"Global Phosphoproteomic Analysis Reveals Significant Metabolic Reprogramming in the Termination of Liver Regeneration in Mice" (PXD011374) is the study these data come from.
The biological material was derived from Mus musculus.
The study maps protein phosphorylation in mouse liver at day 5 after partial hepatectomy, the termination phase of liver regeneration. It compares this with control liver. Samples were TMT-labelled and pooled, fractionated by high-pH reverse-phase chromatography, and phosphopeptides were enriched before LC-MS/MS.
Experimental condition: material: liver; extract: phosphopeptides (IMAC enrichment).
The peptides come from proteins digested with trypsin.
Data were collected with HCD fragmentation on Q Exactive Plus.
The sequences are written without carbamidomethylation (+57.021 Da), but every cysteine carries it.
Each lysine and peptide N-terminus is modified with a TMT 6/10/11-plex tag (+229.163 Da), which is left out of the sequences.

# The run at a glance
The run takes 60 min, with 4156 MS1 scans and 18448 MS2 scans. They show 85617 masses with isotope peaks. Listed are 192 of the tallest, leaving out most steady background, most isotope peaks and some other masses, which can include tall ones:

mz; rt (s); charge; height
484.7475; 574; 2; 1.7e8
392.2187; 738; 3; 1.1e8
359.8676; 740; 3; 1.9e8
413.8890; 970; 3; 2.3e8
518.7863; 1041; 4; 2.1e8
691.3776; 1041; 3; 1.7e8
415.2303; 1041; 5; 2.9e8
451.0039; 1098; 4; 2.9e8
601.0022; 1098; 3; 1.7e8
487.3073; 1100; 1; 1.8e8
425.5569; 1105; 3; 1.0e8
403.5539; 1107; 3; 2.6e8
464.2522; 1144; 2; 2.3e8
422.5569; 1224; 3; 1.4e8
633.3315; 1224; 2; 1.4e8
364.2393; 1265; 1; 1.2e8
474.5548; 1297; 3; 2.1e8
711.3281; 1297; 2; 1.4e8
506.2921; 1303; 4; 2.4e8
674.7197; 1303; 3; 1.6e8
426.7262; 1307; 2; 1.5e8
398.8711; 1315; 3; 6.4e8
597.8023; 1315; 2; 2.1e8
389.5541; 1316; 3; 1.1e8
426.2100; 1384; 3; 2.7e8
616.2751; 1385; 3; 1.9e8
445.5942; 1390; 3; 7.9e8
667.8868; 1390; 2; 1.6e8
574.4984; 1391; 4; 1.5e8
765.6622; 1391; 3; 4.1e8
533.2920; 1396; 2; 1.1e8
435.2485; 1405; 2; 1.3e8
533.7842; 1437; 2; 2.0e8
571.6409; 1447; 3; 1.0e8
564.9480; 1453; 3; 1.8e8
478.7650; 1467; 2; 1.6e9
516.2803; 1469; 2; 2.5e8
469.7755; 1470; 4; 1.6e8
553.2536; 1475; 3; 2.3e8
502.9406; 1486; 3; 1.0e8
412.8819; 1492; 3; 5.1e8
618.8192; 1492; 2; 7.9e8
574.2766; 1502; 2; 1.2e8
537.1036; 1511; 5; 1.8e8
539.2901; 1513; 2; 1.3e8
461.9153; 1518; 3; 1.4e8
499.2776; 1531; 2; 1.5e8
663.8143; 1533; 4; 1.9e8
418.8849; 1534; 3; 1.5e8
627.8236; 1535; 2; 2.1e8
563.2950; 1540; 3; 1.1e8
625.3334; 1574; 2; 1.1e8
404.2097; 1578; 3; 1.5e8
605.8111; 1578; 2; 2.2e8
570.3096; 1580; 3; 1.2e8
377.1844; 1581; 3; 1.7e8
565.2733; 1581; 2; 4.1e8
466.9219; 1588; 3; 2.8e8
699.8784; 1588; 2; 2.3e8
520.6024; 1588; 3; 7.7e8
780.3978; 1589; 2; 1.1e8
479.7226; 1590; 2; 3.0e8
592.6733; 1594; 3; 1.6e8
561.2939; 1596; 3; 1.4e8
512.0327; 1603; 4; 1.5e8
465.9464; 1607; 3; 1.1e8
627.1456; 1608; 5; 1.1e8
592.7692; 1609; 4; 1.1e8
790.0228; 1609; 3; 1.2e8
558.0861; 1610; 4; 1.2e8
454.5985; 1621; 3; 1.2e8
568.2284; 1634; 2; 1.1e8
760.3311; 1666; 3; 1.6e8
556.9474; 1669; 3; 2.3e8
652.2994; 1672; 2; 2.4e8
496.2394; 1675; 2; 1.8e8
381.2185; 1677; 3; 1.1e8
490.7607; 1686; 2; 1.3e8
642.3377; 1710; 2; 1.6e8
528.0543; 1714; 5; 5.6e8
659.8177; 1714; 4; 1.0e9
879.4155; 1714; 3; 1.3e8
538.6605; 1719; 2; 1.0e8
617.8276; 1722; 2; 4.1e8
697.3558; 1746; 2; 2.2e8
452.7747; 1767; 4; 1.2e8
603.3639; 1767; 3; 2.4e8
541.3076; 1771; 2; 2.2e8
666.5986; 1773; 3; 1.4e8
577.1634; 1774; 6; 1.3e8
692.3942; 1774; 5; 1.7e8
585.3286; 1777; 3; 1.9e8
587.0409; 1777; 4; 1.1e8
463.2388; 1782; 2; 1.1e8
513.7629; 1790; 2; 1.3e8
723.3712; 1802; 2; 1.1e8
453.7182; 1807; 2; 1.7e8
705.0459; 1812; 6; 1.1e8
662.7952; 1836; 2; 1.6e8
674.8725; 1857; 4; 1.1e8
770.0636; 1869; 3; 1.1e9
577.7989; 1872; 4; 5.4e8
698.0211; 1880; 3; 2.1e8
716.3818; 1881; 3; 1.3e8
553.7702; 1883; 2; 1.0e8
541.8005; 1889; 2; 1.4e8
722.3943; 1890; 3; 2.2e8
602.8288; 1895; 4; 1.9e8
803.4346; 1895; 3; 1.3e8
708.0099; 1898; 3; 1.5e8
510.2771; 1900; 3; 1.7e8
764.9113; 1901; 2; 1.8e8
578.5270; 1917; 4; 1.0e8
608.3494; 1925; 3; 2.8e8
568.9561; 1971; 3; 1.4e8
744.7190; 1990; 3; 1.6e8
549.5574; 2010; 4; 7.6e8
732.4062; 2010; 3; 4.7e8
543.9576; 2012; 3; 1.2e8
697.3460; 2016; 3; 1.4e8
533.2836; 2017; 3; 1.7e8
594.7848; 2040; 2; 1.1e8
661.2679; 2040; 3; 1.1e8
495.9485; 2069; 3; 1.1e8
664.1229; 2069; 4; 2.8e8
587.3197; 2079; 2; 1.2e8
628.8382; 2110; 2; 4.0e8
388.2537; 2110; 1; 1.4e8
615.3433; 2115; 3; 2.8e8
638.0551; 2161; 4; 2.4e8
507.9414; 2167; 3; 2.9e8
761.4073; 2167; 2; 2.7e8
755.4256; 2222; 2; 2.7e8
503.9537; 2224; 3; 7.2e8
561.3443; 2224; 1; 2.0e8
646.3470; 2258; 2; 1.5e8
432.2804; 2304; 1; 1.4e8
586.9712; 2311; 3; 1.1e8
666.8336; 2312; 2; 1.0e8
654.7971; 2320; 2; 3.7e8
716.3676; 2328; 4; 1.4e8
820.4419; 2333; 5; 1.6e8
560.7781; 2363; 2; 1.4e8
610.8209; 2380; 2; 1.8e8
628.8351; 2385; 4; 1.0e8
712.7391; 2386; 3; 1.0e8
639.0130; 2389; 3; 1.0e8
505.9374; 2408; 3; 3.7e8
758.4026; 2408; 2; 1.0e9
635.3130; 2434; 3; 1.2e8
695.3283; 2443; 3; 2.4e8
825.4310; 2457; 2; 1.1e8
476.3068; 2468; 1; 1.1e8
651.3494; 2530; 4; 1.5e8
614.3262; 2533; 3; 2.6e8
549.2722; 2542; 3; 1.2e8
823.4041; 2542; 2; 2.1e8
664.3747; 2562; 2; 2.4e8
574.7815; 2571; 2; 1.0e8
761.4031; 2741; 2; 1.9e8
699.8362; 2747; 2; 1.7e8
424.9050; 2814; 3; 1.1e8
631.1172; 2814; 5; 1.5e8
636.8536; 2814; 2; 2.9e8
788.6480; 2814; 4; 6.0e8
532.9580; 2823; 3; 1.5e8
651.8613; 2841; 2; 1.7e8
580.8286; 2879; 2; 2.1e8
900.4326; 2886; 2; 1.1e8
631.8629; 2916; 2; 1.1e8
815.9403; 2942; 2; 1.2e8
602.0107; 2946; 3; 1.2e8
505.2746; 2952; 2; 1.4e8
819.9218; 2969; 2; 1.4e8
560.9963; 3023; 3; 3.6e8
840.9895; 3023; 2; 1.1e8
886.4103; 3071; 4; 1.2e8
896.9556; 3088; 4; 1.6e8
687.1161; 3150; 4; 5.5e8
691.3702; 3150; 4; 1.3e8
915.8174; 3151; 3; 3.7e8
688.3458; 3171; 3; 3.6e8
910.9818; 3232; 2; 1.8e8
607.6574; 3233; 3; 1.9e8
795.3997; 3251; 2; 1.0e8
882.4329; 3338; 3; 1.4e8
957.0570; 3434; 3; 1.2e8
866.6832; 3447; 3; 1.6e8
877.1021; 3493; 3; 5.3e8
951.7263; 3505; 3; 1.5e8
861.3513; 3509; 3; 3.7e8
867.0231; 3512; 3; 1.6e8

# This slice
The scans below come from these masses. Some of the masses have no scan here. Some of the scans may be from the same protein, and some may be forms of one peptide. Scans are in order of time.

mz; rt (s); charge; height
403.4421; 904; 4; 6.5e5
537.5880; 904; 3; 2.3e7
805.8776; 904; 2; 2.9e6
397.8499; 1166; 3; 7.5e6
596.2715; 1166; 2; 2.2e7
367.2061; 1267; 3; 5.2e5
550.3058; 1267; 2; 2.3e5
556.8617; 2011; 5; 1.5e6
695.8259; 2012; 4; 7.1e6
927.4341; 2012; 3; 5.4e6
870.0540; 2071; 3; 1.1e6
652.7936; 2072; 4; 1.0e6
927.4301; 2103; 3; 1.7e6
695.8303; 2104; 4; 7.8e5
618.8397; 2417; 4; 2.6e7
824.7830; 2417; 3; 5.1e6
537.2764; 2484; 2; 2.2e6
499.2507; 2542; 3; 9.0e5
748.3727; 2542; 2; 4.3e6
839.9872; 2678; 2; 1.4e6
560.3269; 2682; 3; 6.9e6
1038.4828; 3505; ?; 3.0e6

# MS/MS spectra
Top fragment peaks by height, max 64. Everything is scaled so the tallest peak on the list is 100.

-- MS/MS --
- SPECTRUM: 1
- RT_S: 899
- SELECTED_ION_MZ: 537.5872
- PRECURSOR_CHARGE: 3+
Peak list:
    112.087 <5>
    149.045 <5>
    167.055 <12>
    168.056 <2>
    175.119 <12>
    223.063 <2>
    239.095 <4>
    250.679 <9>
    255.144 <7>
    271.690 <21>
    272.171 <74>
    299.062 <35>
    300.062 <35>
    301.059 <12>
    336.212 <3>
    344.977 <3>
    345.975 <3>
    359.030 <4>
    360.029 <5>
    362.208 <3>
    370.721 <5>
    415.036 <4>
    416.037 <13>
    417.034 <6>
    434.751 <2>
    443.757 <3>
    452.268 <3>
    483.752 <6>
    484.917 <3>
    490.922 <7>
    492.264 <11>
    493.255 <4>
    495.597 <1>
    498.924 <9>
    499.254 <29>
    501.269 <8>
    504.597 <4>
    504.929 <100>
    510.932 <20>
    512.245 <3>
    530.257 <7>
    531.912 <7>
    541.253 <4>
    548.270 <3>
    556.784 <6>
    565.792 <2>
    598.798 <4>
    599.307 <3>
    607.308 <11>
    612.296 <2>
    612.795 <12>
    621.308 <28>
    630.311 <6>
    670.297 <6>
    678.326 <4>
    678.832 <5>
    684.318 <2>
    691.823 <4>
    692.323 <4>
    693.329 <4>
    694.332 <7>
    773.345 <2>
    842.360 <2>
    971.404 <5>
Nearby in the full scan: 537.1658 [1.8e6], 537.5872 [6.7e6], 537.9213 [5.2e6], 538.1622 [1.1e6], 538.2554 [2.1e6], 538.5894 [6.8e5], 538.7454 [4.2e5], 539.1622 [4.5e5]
Annotation: prec-H3PO4 3+ at 504.929, y_2 at 272.171, b_8-H3PO4 2+ at 621.308, b_2 2+ at 271.690, y_1 at 175.119, b_6-H3PO4 2+ at 492.264, y_2-NH3 at 255.144, y_4 at 530.257, prec-NH3 3+ at 531.912, b_8 2+ at 670.297, b_7-H3PO4 2+ at 556.784, y_8-H3PO4 at 971.404, Imm-R-NH3 at 112.087, b_4-H3PO4 2+ at 370.721, b_6 2+ at 541.253, y_4-H2O at 512.245, b_3 2+ at 336.212, b_5-H3PO4 2+ at 434.751, y_6 at 773.345, y_7-H3PO4 at 842.360
Best match: RRES[Phospho]QDEEPR
Confidence: very high
Also possible: none close

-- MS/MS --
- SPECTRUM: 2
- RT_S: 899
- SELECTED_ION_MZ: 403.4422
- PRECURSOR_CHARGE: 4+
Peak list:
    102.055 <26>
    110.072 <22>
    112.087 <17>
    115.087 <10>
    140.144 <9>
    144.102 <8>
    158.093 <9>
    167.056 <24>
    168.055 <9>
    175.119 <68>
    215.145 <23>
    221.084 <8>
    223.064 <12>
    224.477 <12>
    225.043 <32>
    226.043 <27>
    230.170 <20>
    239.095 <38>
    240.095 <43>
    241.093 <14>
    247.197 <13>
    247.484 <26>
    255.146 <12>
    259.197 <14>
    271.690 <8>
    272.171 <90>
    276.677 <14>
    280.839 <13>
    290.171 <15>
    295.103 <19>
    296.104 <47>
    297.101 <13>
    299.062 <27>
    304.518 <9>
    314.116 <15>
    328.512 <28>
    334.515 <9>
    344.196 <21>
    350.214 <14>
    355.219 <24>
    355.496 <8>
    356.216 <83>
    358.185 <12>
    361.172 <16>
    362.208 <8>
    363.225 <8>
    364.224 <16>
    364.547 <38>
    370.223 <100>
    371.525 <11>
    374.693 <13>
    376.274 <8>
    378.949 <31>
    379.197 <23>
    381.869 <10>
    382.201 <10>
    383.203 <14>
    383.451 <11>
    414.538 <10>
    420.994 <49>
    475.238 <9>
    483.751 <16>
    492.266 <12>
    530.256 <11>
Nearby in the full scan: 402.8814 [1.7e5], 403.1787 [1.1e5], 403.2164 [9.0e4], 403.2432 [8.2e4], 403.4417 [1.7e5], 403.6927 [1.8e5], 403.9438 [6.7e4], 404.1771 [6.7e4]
Same neutral mass as scan 1, at another charge and at about the same time. Shared peaks include that scan's b_2 2+, y_1, y_2 and y_4.
Annotation: y_2 at 272.171, y_1 at 175.119, prec-H3PO4 4+ at 378.949, Imm-E at 102.055, prec-H3PO4 4+ iso1 at 379.197, whole tag at 230.170, Imm-R-NH3 at 112.087, b_6 3+ at 361.172, y_3-H2O at 383.203, b_6-H3PO4 2+ at 492.266, y_2-NH3 at 255.146, b_3 3+ at 224.477, y_4 at 530.256, y_1-NH3 at 158.093, b_2 2+ at 271.690
Best match: RRES[Phospho]QDEEPR
Confidence: very high
Also possible: none close

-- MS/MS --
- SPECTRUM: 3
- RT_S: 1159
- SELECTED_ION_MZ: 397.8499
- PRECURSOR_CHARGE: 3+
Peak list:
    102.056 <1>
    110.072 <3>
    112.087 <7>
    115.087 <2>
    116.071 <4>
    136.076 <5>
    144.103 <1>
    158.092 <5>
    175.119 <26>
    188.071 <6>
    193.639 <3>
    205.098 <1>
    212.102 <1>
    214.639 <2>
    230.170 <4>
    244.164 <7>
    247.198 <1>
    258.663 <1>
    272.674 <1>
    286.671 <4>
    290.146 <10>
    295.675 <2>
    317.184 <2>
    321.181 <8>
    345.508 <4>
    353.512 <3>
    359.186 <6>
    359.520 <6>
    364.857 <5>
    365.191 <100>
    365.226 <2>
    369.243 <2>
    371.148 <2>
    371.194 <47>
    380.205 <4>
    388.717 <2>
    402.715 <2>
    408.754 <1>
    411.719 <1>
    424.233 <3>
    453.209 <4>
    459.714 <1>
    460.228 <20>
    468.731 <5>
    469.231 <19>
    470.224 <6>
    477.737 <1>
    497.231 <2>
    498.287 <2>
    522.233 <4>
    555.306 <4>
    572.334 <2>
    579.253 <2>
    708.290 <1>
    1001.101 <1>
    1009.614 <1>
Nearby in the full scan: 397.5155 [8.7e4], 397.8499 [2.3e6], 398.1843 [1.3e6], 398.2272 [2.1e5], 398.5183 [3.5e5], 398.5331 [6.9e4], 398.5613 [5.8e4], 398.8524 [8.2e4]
Annotation: prec-H3PO4 3+ at 365.191, y_1 at 175.119, b_6-H3PO4 2+ at 460.228, y_2 at 290.146, b_4-H3PO4 2+ at 321.181, Imm-R-NH3 at 112.087, y_1-NH3 at 158.092, Imm-Y at 136.076, whole tag at 230.170, b_3 2+ at 286.671, b_3-NH3 at 555.306, y_4-H3PO4 at 522.233, y_3 at 453.209, b_1 2+ at 193.639, y_5-H3PO4 at 579.253, b_3 at 572.334, b_5-H3PO4 2+ at 402.715, b_2-NH3 at 498.287, y_6-H3PO4 at 708.290, Imm-E at 102.056
Best match: REGS[Phospho]YDR
Confidence: very high
Also possible: none close

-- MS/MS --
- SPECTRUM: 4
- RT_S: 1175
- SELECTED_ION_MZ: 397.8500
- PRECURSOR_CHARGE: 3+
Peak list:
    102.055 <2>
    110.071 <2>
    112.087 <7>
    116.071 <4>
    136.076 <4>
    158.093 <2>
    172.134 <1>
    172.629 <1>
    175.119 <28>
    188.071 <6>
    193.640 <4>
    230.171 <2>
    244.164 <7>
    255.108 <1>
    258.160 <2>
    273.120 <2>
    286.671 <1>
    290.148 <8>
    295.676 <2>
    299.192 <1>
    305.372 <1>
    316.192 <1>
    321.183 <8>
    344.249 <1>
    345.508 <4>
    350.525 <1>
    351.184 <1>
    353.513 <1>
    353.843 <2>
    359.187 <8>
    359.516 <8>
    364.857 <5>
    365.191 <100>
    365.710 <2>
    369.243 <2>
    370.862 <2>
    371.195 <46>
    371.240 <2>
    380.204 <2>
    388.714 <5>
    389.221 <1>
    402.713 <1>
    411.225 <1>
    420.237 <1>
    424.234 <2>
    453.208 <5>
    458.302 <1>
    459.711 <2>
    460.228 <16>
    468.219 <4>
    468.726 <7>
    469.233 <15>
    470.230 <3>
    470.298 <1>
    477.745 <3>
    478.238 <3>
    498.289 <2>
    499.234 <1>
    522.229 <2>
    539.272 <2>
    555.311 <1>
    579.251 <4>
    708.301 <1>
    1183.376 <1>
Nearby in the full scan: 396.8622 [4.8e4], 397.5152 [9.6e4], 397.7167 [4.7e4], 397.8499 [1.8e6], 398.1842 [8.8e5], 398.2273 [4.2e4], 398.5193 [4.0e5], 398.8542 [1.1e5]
The same precursor as scan 3 and at about the same time. Shared peaks include scan 3's b_1 2+, b_3 2+, y_1, y_2 and y_3.
Annotation: prec-H3PO4 3+ at 365.191, y_1 at 175.119, b_6-H3PO4 2+ at 460.228, y_2 at 290.148, b_4-H3PO4 2+ at 321.183, Imm-R-NH3 at 112.087, y_3 at 453.208, Imm-Y at 136.076, b_1 2+ at 193.640, y_5-H3PO4 at 579.251, y_1-NH3 at 158.093, y_4-H3PO4 at 522.229, Imm-E at 102.055, whole tag at 230.171, b_2 2+ at 258.160, b_2-NH3 at 498.289, y_2-NH3 at 273.120, b_5-H3PO4 2+ at 402.713, y_6-H3PO4 at 708.301, b_3 2+ at 286.671, b_3-NH3 at 555.311
Best match: REGS[Phospho]YDR
Confidence: very high
Also possible: none close

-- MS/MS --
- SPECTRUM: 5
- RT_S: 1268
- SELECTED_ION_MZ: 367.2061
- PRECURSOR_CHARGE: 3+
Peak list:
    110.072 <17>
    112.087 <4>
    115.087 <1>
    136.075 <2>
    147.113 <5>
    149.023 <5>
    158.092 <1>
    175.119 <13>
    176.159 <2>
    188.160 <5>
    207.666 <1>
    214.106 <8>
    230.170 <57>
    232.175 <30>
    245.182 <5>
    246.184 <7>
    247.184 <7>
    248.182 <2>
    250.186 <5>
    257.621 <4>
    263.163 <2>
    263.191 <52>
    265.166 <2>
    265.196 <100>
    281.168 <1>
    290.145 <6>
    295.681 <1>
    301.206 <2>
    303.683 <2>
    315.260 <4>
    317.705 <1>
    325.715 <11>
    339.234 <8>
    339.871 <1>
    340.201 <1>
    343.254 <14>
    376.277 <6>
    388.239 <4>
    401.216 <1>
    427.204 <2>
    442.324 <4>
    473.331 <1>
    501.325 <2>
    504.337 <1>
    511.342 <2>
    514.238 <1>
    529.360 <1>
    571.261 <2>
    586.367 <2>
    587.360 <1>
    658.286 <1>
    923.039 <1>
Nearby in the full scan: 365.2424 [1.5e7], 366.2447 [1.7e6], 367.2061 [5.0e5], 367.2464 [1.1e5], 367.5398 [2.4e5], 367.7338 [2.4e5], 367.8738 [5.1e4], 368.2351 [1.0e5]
Annotation: whole tag at 230.170, Imm-H at 110.072, b_1 at 343.254, y_1 at 175.119, y_3 2+ at 214.106, y_2 at 290.145, y_4 2+ at 257.621, b_2 at 442.324, a_1 at 315.260, Imm-R-NH3 at 112.087, y_5 at 571.261, y_3 at 427.204, b_4 at 586.367, b_3-H2O at 511.342, y_4 at 514.238, y_6 at 658.286, b_3 at 529.360, y_1-NH3 at 158.092
Best match: IVSGSHDR
Confidence: very high
Also possible: none close

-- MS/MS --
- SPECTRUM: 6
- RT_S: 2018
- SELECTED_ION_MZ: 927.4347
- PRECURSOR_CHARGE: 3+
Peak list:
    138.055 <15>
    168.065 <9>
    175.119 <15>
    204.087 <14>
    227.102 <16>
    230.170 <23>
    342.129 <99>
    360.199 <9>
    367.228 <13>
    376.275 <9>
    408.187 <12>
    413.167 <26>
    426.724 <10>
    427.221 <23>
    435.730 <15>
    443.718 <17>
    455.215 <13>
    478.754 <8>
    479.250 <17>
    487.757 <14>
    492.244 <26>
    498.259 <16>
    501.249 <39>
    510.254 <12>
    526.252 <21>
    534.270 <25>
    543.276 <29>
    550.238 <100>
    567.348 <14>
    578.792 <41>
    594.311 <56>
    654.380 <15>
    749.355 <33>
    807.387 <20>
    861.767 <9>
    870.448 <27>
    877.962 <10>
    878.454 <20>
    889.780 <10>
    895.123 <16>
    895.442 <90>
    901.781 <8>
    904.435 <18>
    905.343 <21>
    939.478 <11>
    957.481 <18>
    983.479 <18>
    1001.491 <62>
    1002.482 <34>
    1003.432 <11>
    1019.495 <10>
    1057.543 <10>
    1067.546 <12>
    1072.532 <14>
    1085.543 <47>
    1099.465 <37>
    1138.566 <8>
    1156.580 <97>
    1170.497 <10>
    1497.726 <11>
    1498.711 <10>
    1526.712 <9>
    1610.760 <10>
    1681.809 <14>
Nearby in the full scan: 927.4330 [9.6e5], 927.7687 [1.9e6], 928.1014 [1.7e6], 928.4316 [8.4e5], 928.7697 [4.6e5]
Annotation: y_10 2+ at 550.238, int. PED at 342.129, b_9 at 1156.580, y_10-H3PO4 at 1001.491, y_5 at 594.311, b_8 at 1085.543, b_9 2+ at 578.792, y_10-H3PO4 2+ at 501.249, y_10 at 1099.465, b_12 2+ at 749.355, b_8 2+ at 543.276, b_6 at 870.448, int. APED at 413.167, b_8-H2O 2+ at 534.270, whole tag at 230.170, int. PEDIA at 526.252, y_8-H3PO4 at 807.387, y_9-H3PO4 at 904.435, b_7 at 957.481, b_7 2+ at 479.250, int. PE at 227.102, b_6 2+ at 435.730, b_4 at 654.380, y_1 at 175.119, b_3 at 567.348, y_11-H3PO4 at 1072.532, b_14 at 1681.809, int. PEDI at 455.215, b_1 at 367.228, b_8-H2O at 1067.546, b_7-H2O at 939.478, y_11 at 1170.497, a_8 at 1057.543, b_6-H2O 2+ at 426.724, y_15-H3PO4 at 1526.712, y_3 at 360.199, b_9-H2O at 1138.566
Best match: HSLSSESQAPEDIAPPGSS[Phospho]PHANR
Confidence: high
Also possible: HSLSSESQAPEDIAPPGS[Phospho]SPHANR - very low
Same sequence; the site is what is uncertain.

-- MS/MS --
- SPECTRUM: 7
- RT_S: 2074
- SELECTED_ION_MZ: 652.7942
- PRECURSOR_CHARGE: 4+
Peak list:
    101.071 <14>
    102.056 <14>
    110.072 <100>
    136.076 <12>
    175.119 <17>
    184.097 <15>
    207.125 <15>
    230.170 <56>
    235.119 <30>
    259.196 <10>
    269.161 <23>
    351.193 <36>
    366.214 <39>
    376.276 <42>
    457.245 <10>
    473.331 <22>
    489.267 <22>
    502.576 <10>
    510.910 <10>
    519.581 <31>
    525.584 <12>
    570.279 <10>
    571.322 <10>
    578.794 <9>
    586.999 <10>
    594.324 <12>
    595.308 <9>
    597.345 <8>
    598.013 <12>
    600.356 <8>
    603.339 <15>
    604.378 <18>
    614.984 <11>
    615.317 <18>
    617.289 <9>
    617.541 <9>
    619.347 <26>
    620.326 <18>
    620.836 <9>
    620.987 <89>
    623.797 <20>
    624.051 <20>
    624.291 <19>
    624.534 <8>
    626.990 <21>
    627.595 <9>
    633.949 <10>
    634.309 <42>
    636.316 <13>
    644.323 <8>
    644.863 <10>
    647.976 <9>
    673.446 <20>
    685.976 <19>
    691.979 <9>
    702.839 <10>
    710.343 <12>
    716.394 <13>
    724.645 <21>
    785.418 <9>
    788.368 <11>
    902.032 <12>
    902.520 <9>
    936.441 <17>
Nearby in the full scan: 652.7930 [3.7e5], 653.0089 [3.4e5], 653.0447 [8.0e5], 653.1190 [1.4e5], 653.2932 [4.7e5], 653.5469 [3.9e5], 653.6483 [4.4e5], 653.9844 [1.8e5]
Annotation: Imm-H at 110.072, whole tag at 230.170, b_9 2+ at 634.309, y_3 at 366.214, b_4 2+ at 351.193, y_2 at 269.161, b_17 3+ at 724.645, y_9 at 936.441, Imm-E at 102.056, Imm-Q at 101.071, Imm-Y at 136.076, y_7 at 710.343, b_10 2+ at 702.839, b_11 3+ at 502.576, b_8 2+ at 570.279
Best match: RAEDSYTSQHTS[Phospho]PESEGAPHL
Confidence: high
Also possible: RAEDSYTSQHT[Phospho]SPESEGAPHL - very low
Same sequence; the site is what is uncertain.

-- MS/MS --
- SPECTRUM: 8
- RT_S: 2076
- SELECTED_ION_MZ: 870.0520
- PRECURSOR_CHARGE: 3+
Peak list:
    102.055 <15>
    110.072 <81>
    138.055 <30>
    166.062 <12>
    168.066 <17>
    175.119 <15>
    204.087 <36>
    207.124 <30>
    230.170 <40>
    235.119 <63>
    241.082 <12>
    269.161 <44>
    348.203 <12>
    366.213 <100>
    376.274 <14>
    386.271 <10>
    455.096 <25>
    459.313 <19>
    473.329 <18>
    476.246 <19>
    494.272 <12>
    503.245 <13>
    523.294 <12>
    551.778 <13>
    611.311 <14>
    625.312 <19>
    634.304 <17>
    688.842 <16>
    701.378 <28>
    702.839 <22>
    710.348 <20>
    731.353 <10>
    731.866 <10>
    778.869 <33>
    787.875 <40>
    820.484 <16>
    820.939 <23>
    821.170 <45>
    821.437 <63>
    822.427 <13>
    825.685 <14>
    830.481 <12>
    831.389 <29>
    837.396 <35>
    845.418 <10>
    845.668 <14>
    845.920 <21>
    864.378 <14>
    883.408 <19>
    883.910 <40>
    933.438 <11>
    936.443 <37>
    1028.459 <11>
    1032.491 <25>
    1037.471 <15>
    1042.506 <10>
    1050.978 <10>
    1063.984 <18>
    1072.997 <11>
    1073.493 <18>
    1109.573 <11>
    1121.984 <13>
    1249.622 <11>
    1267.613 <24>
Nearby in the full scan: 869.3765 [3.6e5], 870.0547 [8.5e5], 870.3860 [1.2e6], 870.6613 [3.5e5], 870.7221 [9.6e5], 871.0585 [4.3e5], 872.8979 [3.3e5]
Same neutral mass as scan 7, in a different charge state and at about the same time. Shared peaks include that scan's b_9 2+, b_10 2+, y_2, y_3, y_7 and y_9.
Annotation: y_3 at 366.213, Imm-H at 110.072, y_2 at 269.161, whole tag at 230.170, b_12-H3PO4 2+ at 787.875, y_9 at 936.443, prec-H3PO4 3+ at 837.396, b_4 at 701.378, b_9 at 1267.613, b_10 2+ at 702.839, y_7 at 710.348, b_6 2+ at 476.246, b_18-H3PO4 2+ iso1 at 1073.493, b_9 2+ at 634.304, Imm-E at 102.055, b_17-H3PO4 2+ at 1037.471, prec-NH3 3+ at 864.378, b_18 2+ at 1121.984, y_3-H2O at 348.203, y_5 at 494.272, b_18-H3PO4 2+ at 1072.997, b_1 at 386.271
Best match: RAEDSYTSQHTS[Phospho]PESEGAPHL
Confidence: high
Also possible: none close

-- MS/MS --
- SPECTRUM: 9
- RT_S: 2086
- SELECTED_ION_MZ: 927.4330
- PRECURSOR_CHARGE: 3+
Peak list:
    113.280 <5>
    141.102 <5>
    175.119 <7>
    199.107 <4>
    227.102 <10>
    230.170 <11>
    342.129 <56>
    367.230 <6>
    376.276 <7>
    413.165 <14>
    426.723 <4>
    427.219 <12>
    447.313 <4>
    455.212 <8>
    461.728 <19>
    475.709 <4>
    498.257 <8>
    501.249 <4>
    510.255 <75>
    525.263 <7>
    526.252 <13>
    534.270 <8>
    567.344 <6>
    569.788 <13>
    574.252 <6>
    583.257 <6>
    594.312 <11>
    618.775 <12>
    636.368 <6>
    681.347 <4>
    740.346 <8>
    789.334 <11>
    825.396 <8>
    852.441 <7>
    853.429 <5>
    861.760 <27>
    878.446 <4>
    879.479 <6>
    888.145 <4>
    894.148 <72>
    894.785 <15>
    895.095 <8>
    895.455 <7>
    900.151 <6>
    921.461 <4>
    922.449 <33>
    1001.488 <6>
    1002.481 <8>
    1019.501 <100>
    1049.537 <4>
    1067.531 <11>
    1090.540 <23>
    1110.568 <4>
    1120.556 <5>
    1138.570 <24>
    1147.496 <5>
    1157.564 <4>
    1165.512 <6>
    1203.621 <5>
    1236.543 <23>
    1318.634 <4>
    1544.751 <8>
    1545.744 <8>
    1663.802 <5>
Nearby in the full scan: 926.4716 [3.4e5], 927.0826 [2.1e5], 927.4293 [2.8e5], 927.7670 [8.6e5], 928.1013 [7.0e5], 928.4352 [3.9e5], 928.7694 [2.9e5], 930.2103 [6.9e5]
Same precursor as scan 6. A modification may sit on another residue here, which would move the fragments between the two sites. Recurring here: scan 6's b_1, b_3, y_1 and y_5.
Annotation: y_10 at 1019.501, y_10 2+ at 510.255, int. PED at 342.129, y_9 at 922.449, b_9-H3PO4 at 1138.570, y_11 at 1090.540, b_9 at 1236.543, y_9 2+ at 461.728, prec-H3PO4 3+ at 894.785, int. APED at 413.165, b_9-H3PO4 2+ at 569.788, int. PEDIA at 526.252, b_9 2+ at 618.775, y_5 at 594.312, whole tag at 230.170, b_8-H3PO4 at 1067.531, b_12 2+ at 789.334, int. PE at 227.102, y_10-NH3 at 1002.481, y_15 iso1 at 1545.744, int. PEDI at 455.212, b_12-H3PO4 2+ at 740.346, b_8-H3PO4 2+ at 534.270, y_15 at 1544.751, y_8 at 825.396, b_6-H3PO4 at 852.441, y_1 at 175.119, b_4-H3PO4 at 636.368, b_8 2+ at 583.257, b_3 at 567.344, b_8-H2O 2+ at 574.252, b_8 at 1165.512, y_10-H2O at 1001.488, b_1 at 367.230, b_8-H2O at 1147.496, y_12 at 1203.621, b_14-H3PO4 at 1663.802, y_13 at 1318.634, b_6 2+ at 475.709, y_6 at 681.347, int. PE-CO at 199.107, b_6-H3PO4 2+ at 426.723, y_10-H2O 2+ at 501.249
Best match: HSLS[Phospho]SESQAPEDIAPPGSSPHANR
Confidence: low
Also possible: HSLSS[Phospho]ESQAPEDIAPPGSSPHANR - very low
Same sequence; the site is what is uncertain.

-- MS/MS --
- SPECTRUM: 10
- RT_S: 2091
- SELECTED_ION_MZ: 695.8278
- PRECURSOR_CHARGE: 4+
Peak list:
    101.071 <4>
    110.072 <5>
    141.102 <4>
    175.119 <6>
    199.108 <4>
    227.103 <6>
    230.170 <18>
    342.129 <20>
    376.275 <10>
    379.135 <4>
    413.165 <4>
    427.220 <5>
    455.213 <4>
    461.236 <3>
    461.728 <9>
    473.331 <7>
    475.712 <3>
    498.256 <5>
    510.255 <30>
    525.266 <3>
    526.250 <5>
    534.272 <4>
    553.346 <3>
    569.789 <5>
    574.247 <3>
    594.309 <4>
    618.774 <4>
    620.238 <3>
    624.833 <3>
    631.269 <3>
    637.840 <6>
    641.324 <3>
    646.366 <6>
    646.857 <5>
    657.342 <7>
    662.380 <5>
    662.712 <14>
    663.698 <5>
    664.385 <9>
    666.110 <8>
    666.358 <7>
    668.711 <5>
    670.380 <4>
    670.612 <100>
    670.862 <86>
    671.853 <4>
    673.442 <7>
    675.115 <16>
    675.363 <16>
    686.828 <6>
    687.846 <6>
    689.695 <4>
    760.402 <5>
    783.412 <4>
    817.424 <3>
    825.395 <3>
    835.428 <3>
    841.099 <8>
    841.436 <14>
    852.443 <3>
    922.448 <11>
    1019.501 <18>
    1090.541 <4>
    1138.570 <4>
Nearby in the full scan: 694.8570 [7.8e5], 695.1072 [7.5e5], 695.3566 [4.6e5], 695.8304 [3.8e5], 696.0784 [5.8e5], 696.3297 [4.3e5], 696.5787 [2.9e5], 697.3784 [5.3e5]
Annotation: y_10 2+ at 510.255, y_10 at 1019.501, whole tag at 230.170, y_9 at 922.448, y_9 2+ at 461.728, y_1 at 175.119, b_9-H3PO4 2+ at 569.789, Imm-H at 110.072, b_9-H3PO4 at 1138.570, b_8-H3PO4 2+ at 534.272, Imm-Q at 101.071, b_9 2+ at 618.774, y_5 at 594.309, y_11 at 1090.541, b_8-H2O 2+ at 574.247, y_8 at 825.395, b_6-H3PO4 at 852.443, b_6 2+ at 475.712
Best match: HS[Phospho]LSSESQAPEDIAPPGSSPHANR
Confidence: very low
Also possible: HSLS[Phospho]SESQAPEDIAPPGSSPHANR - very low; HSLSS[Phospho]ESQAPEDIAPPGSSPHANR - very low; HSLSSES[Phospho]QAPEDIAPPGSSPHANR - very low
Same sequence; the site is what is uncertain.

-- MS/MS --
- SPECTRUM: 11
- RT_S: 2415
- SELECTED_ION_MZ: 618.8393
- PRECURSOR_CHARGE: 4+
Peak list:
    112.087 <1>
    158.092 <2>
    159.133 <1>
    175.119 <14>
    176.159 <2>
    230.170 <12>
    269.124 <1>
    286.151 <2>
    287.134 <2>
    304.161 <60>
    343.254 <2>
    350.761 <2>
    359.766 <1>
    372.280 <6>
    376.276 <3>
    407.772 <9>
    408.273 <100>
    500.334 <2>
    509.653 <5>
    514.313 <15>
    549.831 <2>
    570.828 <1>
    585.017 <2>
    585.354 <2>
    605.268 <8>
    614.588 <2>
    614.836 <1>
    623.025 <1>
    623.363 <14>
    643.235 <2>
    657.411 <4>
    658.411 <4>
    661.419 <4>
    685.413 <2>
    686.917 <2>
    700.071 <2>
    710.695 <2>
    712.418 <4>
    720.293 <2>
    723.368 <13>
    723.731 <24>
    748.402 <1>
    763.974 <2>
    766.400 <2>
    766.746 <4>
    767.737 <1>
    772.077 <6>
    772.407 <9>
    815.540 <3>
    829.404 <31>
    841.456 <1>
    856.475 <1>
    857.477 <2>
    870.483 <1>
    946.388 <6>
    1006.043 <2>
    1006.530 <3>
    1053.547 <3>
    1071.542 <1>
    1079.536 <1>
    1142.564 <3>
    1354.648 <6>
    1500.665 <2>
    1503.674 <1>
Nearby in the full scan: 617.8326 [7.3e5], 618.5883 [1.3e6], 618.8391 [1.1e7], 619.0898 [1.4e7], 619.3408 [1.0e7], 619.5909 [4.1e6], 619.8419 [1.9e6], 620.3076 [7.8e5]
Annotation: b_3 2+ at 408.273, y_2 at 304.161, y_12 2+ at 829.404, b_13 3+ at 723.731, b_5 2+ at 514.313, y_1 at 175.119, b_11 3+ at 623.363, y_10 2+ at 723.368, whole tag at 230.170, y_4 at 605.268, y_7 at 946.388, b_8 3+ at 509.653, b_14 3+ at 766.746, int. PDAAK at 712.418, b_3 at 815.540, b_7 2+ at 585.354, b_2 2+ at 350.761, y_2-NH3 at 287.134, y_2-H2O at 286.151, b_6 2+ at 549.831, y_1-NH3 at 158.092, y_5 at 720.293, int. PEDWD at 643.235, b_1 at 343.254, b_10 3+ at 585.017, prec-NH3 4+ at 614.588, b_8 2+ at 763.974, y_14 3+ at 710.695, Imm-R-NH3 at 112.087, prec-NH3 4+ iso1 at 614.836
Best match: IKDPDAAKPEDWDER
Confidence: very high
Also possible: none close

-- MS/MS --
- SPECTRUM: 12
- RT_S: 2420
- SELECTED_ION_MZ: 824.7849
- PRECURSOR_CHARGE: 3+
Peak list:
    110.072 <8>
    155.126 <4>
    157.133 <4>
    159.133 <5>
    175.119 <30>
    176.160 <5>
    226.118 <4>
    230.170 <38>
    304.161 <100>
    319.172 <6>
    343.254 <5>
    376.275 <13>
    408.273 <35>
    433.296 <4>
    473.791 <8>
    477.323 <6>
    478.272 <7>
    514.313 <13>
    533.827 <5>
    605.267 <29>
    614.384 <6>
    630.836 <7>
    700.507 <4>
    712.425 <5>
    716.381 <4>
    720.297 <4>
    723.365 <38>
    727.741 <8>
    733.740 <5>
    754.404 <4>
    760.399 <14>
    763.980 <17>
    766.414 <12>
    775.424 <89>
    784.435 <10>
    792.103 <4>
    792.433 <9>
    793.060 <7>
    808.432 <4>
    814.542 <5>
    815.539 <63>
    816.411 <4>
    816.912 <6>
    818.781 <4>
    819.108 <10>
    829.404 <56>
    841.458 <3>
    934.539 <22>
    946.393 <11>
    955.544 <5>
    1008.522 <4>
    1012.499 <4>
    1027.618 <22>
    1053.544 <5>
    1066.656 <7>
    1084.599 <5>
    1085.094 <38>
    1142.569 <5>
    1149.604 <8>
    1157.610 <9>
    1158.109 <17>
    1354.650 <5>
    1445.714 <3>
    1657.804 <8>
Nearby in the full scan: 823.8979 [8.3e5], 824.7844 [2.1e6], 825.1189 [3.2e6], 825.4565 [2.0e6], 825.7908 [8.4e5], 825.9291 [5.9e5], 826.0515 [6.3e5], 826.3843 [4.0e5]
The same neutral mass as scan 11, at another charge and at about the same time. Shared peaks include scan 11's b_8 2+, y_1, y_2, y_4, y_5, y_7, y_10 2+ and y_12 2+.
Annotation: y_2 at 304.161, b_3 at 815.539, y_12 2+ at 829.404, y_10 2+ at 723.365, b_13 2+ at 1085.094, whole tag at 230.170, b_3 2+ at 408.273, y_1 at 175.119, y_4 at 605.267, b_5 at 1027.618, b_11 2+ at 934.539, b_8 2+ at 763.980, b_5 2+ at 514.313, y_7 at 946.393, prec-NH3 3+ at 819.108, b_14 2+ at 1149.604, y_12 at 1657.804, b_1 at 343.254, b_2 at 700.507, prec-H2O 3+ at 818.781, y_5 at 720.297, y_10 at 1445.714
Best match: IKDPDAAKPEDWDER
Confidence: very high
Also possible: none close

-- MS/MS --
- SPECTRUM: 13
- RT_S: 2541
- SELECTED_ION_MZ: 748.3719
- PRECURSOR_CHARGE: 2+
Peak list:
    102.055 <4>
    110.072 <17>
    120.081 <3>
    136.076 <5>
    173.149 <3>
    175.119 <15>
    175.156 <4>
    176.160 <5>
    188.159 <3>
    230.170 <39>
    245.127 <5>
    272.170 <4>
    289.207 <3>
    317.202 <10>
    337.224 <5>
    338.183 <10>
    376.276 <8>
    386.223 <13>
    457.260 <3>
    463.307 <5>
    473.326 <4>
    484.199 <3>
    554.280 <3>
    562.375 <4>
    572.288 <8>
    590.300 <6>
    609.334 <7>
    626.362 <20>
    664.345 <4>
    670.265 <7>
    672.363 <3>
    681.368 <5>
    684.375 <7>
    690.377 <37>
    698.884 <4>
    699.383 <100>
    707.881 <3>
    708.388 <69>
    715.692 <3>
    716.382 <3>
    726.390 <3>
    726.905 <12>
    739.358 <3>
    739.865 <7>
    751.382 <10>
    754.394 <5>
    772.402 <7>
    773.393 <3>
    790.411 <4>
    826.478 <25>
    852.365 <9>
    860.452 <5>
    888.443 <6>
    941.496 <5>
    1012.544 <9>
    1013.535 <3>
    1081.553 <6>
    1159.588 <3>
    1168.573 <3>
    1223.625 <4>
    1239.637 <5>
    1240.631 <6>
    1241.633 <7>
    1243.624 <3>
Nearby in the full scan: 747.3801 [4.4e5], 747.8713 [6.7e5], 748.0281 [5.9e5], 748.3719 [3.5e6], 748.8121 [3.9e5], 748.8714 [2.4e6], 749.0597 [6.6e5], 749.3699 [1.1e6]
Annotation: prec-H3PO4 2+ at 699.383, whole tag at 230.170, y_8 at 826.478, y_6 at 626.362, y_1 at 175.119, b_2-H3PO4 at 386.223, b_1 at 317.202, b_6-H2O at 852.365, y_10 at 1012.544, b_4-H3PO4 at 572.288, y_6-NH3 at 609.334, b_4 at 670.265, prec-NH3 2+ at 739.865, b_6-H3PO4 at 772.402, y_11-H3PO4 at 1081.553, y_2-NH3 at 245.127, y_9 at 941.496, b_2 at 484.199, b_3-H3PO4 at 457.260, a_1 at 289.207, prec-H2O 2+ at 739.358
Best match: SS[Phospho]ADSLPGPISR
Confidence: very high
Also possible: none close

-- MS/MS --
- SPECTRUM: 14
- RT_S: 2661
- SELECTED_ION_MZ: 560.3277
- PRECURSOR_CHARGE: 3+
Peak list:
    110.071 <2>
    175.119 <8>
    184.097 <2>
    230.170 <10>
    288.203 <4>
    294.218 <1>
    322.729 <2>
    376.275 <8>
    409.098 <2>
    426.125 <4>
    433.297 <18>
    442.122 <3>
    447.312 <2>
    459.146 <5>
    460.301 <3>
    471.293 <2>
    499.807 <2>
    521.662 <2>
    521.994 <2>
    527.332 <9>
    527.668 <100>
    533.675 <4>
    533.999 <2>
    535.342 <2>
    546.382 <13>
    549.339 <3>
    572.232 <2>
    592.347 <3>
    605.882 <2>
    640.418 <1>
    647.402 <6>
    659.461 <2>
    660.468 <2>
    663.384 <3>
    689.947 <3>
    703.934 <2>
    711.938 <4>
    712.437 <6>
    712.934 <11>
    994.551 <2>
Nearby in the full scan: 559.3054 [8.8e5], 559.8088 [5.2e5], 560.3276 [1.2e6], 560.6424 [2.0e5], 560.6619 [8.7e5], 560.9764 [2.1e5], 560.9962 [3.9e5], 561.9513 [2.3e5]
Annotation: prec-H3PO4 3+ at 527.668, whole tag at 230.170, y_1 at 175.119, b_9-H3PO4 2+ at 647.402, y_2 at 288.203, b_7 2+ at 549.339, b_6 2+ at 499.807, b_2 2+ at 322.729, b_5 2+ at 471.293, b_8 2+ at 605.882, b_10-H3PO4 2+ at 703.934, y_6-H3PO4 at 640.418, b_1 2+ at 294.218
Best match: KGPAEGVLT[Phospho]LR
Confidence: very high
Also possible: none close

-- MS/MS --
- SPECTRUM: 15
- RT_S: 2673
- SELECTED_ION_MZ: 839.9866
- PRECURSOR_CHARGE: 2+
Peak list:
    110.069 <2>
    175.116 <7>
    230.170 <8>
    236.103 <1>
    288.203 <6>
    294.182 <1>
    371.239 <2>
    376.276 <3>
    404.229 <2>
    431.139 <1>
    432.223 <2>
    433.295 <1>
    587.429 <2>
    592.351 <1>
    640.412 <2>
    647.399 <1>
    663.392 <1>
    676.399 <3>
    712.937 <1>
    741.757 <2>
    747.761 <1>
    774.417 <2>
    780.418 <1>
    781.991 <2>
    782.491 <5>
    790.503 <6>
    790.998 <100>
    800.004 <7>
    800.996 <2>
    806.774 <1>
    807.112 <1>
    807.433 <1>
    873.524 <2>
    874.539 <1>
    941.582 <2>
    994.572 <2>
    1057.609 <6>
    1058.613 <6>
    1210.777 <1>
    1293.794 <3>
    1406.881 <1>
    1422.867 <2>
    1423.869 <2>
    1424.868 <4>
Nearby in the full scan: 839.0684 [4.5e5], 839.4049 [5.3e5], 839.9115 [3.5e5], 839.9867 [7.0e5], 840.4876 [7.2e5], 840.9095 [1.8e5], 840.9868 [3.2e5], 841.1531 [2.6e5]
Annotation: prec-H3PO4 2+ at 790.998, whole tag at 230.170, y_1 at 175.116, y_2 at 288.203, b_9-H3PO4 at 1293.794, y_6-H3PO4 at 640.412, b_1 at 587.429, b_5 at 941.582, y_10-H3PO4 at 994.572, y_3-H3PO4 at 371.239, b_10-H3PO4 at 1406.881, b_9-H3PO4 2+ at 647.399
Best match: KGPAEGVLT[Phospho]LR
Confidence: very high
Also possible: none close

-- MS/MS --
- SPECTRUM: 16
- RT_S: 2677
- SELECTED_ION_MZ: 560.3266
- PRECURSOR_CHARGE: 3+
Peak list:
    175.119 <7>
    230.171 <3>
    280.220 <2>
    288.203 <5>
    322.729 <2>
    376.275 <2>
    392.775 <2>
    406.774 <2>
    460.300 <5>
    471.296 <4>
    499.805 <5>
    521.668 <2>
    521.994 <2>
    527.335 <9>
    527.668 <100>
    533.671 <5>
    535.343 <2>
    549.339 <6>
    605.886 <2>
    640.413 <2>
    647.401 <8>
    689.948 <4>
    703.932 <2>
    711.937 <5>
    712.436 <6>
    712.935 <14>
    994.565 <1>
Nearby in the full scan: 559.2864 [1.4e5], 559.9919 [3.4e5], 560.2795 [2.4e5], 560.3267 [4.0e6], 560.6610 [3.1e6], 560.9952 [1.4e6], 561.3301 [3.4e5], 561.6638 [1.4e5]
The same precursor as scan 14 and at about the same time. Shared peaks include that scan's b_2 2+, b_5 2+, b_6 2+, b_7 2+, b_8 2+, y_1 and y_2.
Annotation: prec-H3PO4 3+ at 527.668, b_9-H3PO4 2+ at 647.401, y_1 at 175.119, b_7 2+ at 549.339, y_2 at 288.203, b_6 2+ at 499.805, b_5 2+ at 471.296, whole tag at 230.171, y_6-H3PO4 at 640.413, b_2 2+ at 322.729, b_8 2+ at 605.886, b_4 2+ at 406.774, y_10-H3PO4 at 994.565
Best match: KGPAEGVLT[Phospho]LR
Confidence: very high
Also possible: none close

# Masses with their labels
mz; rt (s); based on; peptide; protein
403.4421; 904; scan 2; RRES[Phospho]QDEEPR; Eps8l2
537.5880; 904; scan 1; RRES[Phospho]QDEEPR; Eps8l2
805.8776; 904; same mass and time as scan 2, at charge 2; RRES[Phospho]QDEEPR; Eps8l2
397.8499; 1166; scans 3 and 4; REGS[Phospho]YDR; Ncoa5
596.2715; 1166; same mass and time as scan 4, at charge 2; REGS[Phospho]YDR; Ncoa5
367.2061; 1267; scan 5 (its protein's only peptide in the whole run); IVSGSHDR; Atg16l1 (rests on one peptide)
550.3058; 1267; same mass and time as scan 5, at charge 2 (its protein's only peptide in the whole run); IVSGSHDR; Atg16l1 (rests on one peptide)
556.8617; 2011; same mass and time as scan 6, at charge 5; HSLSSESQAPEDIAPPGSS[Phospho]PHANR (site uncertain); Eps8l2
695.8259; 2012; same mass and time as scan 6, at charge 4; HSLSSESQAPEDIAPPGSS[Phospho]PHANR (site uncertain); Eps8l2
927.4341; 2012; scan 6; HSLSSESQAPEDIAPPGSS[Phospho]PHANR (site uncertain); Eps8l2
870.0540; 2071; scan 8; RAEDSYTSQHTS[Phospho]PESEGAPHL; Eps8l2
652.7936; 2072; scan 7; RAEDSYTSQHTS[Phospho]PESEGAPHL (site uncertain); Eps8l2
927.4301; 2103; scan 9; HSLS[Phospho]SESQAPEDIAPPGSSPHANR (site uncertain); Eps8l2
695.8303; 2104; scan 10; HS[Phospho]LSSESQAPEDIAPPGSSPHANR (site uncertain); Eps8l2
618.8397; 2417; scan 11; IKDPDAAKPEDWDER; Calr
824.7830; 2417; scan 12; IKDPDAAKPEDWDER; Calr
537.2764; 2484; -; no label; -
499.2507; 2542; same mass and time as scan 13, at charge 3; SS[Phospho]ADSLPGPISR; Ncoa5
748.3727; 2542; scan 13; SS[Phospho]ADSLPGPISR; Ncoa5
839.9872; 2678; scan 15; KGPAEGVLT[Phospho]LR; Eps8l2
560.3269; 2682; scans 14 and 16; KGPAEGVLT[Phospho]LR; Eps8l2
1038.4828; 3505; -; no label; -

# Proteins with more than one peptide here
- Scans 1, 2, 6, 7, 8, 9, 10, 14, 15 and 16: 4 peptides of Epidermal growth factor receptor kinase substrate 8-like protein 2 (Eps8l2, Q99K30). These scans cover residues 239-248, 298-308, 465-488 and 709-729 of its 729 residues.
- Scans 3, 4 and 13: 2 peptides of Nuclear receptor coactivator 5 (Ncoa5, Q91W39). These scans cover residues 123-129 and 377-388 of its 579 residues.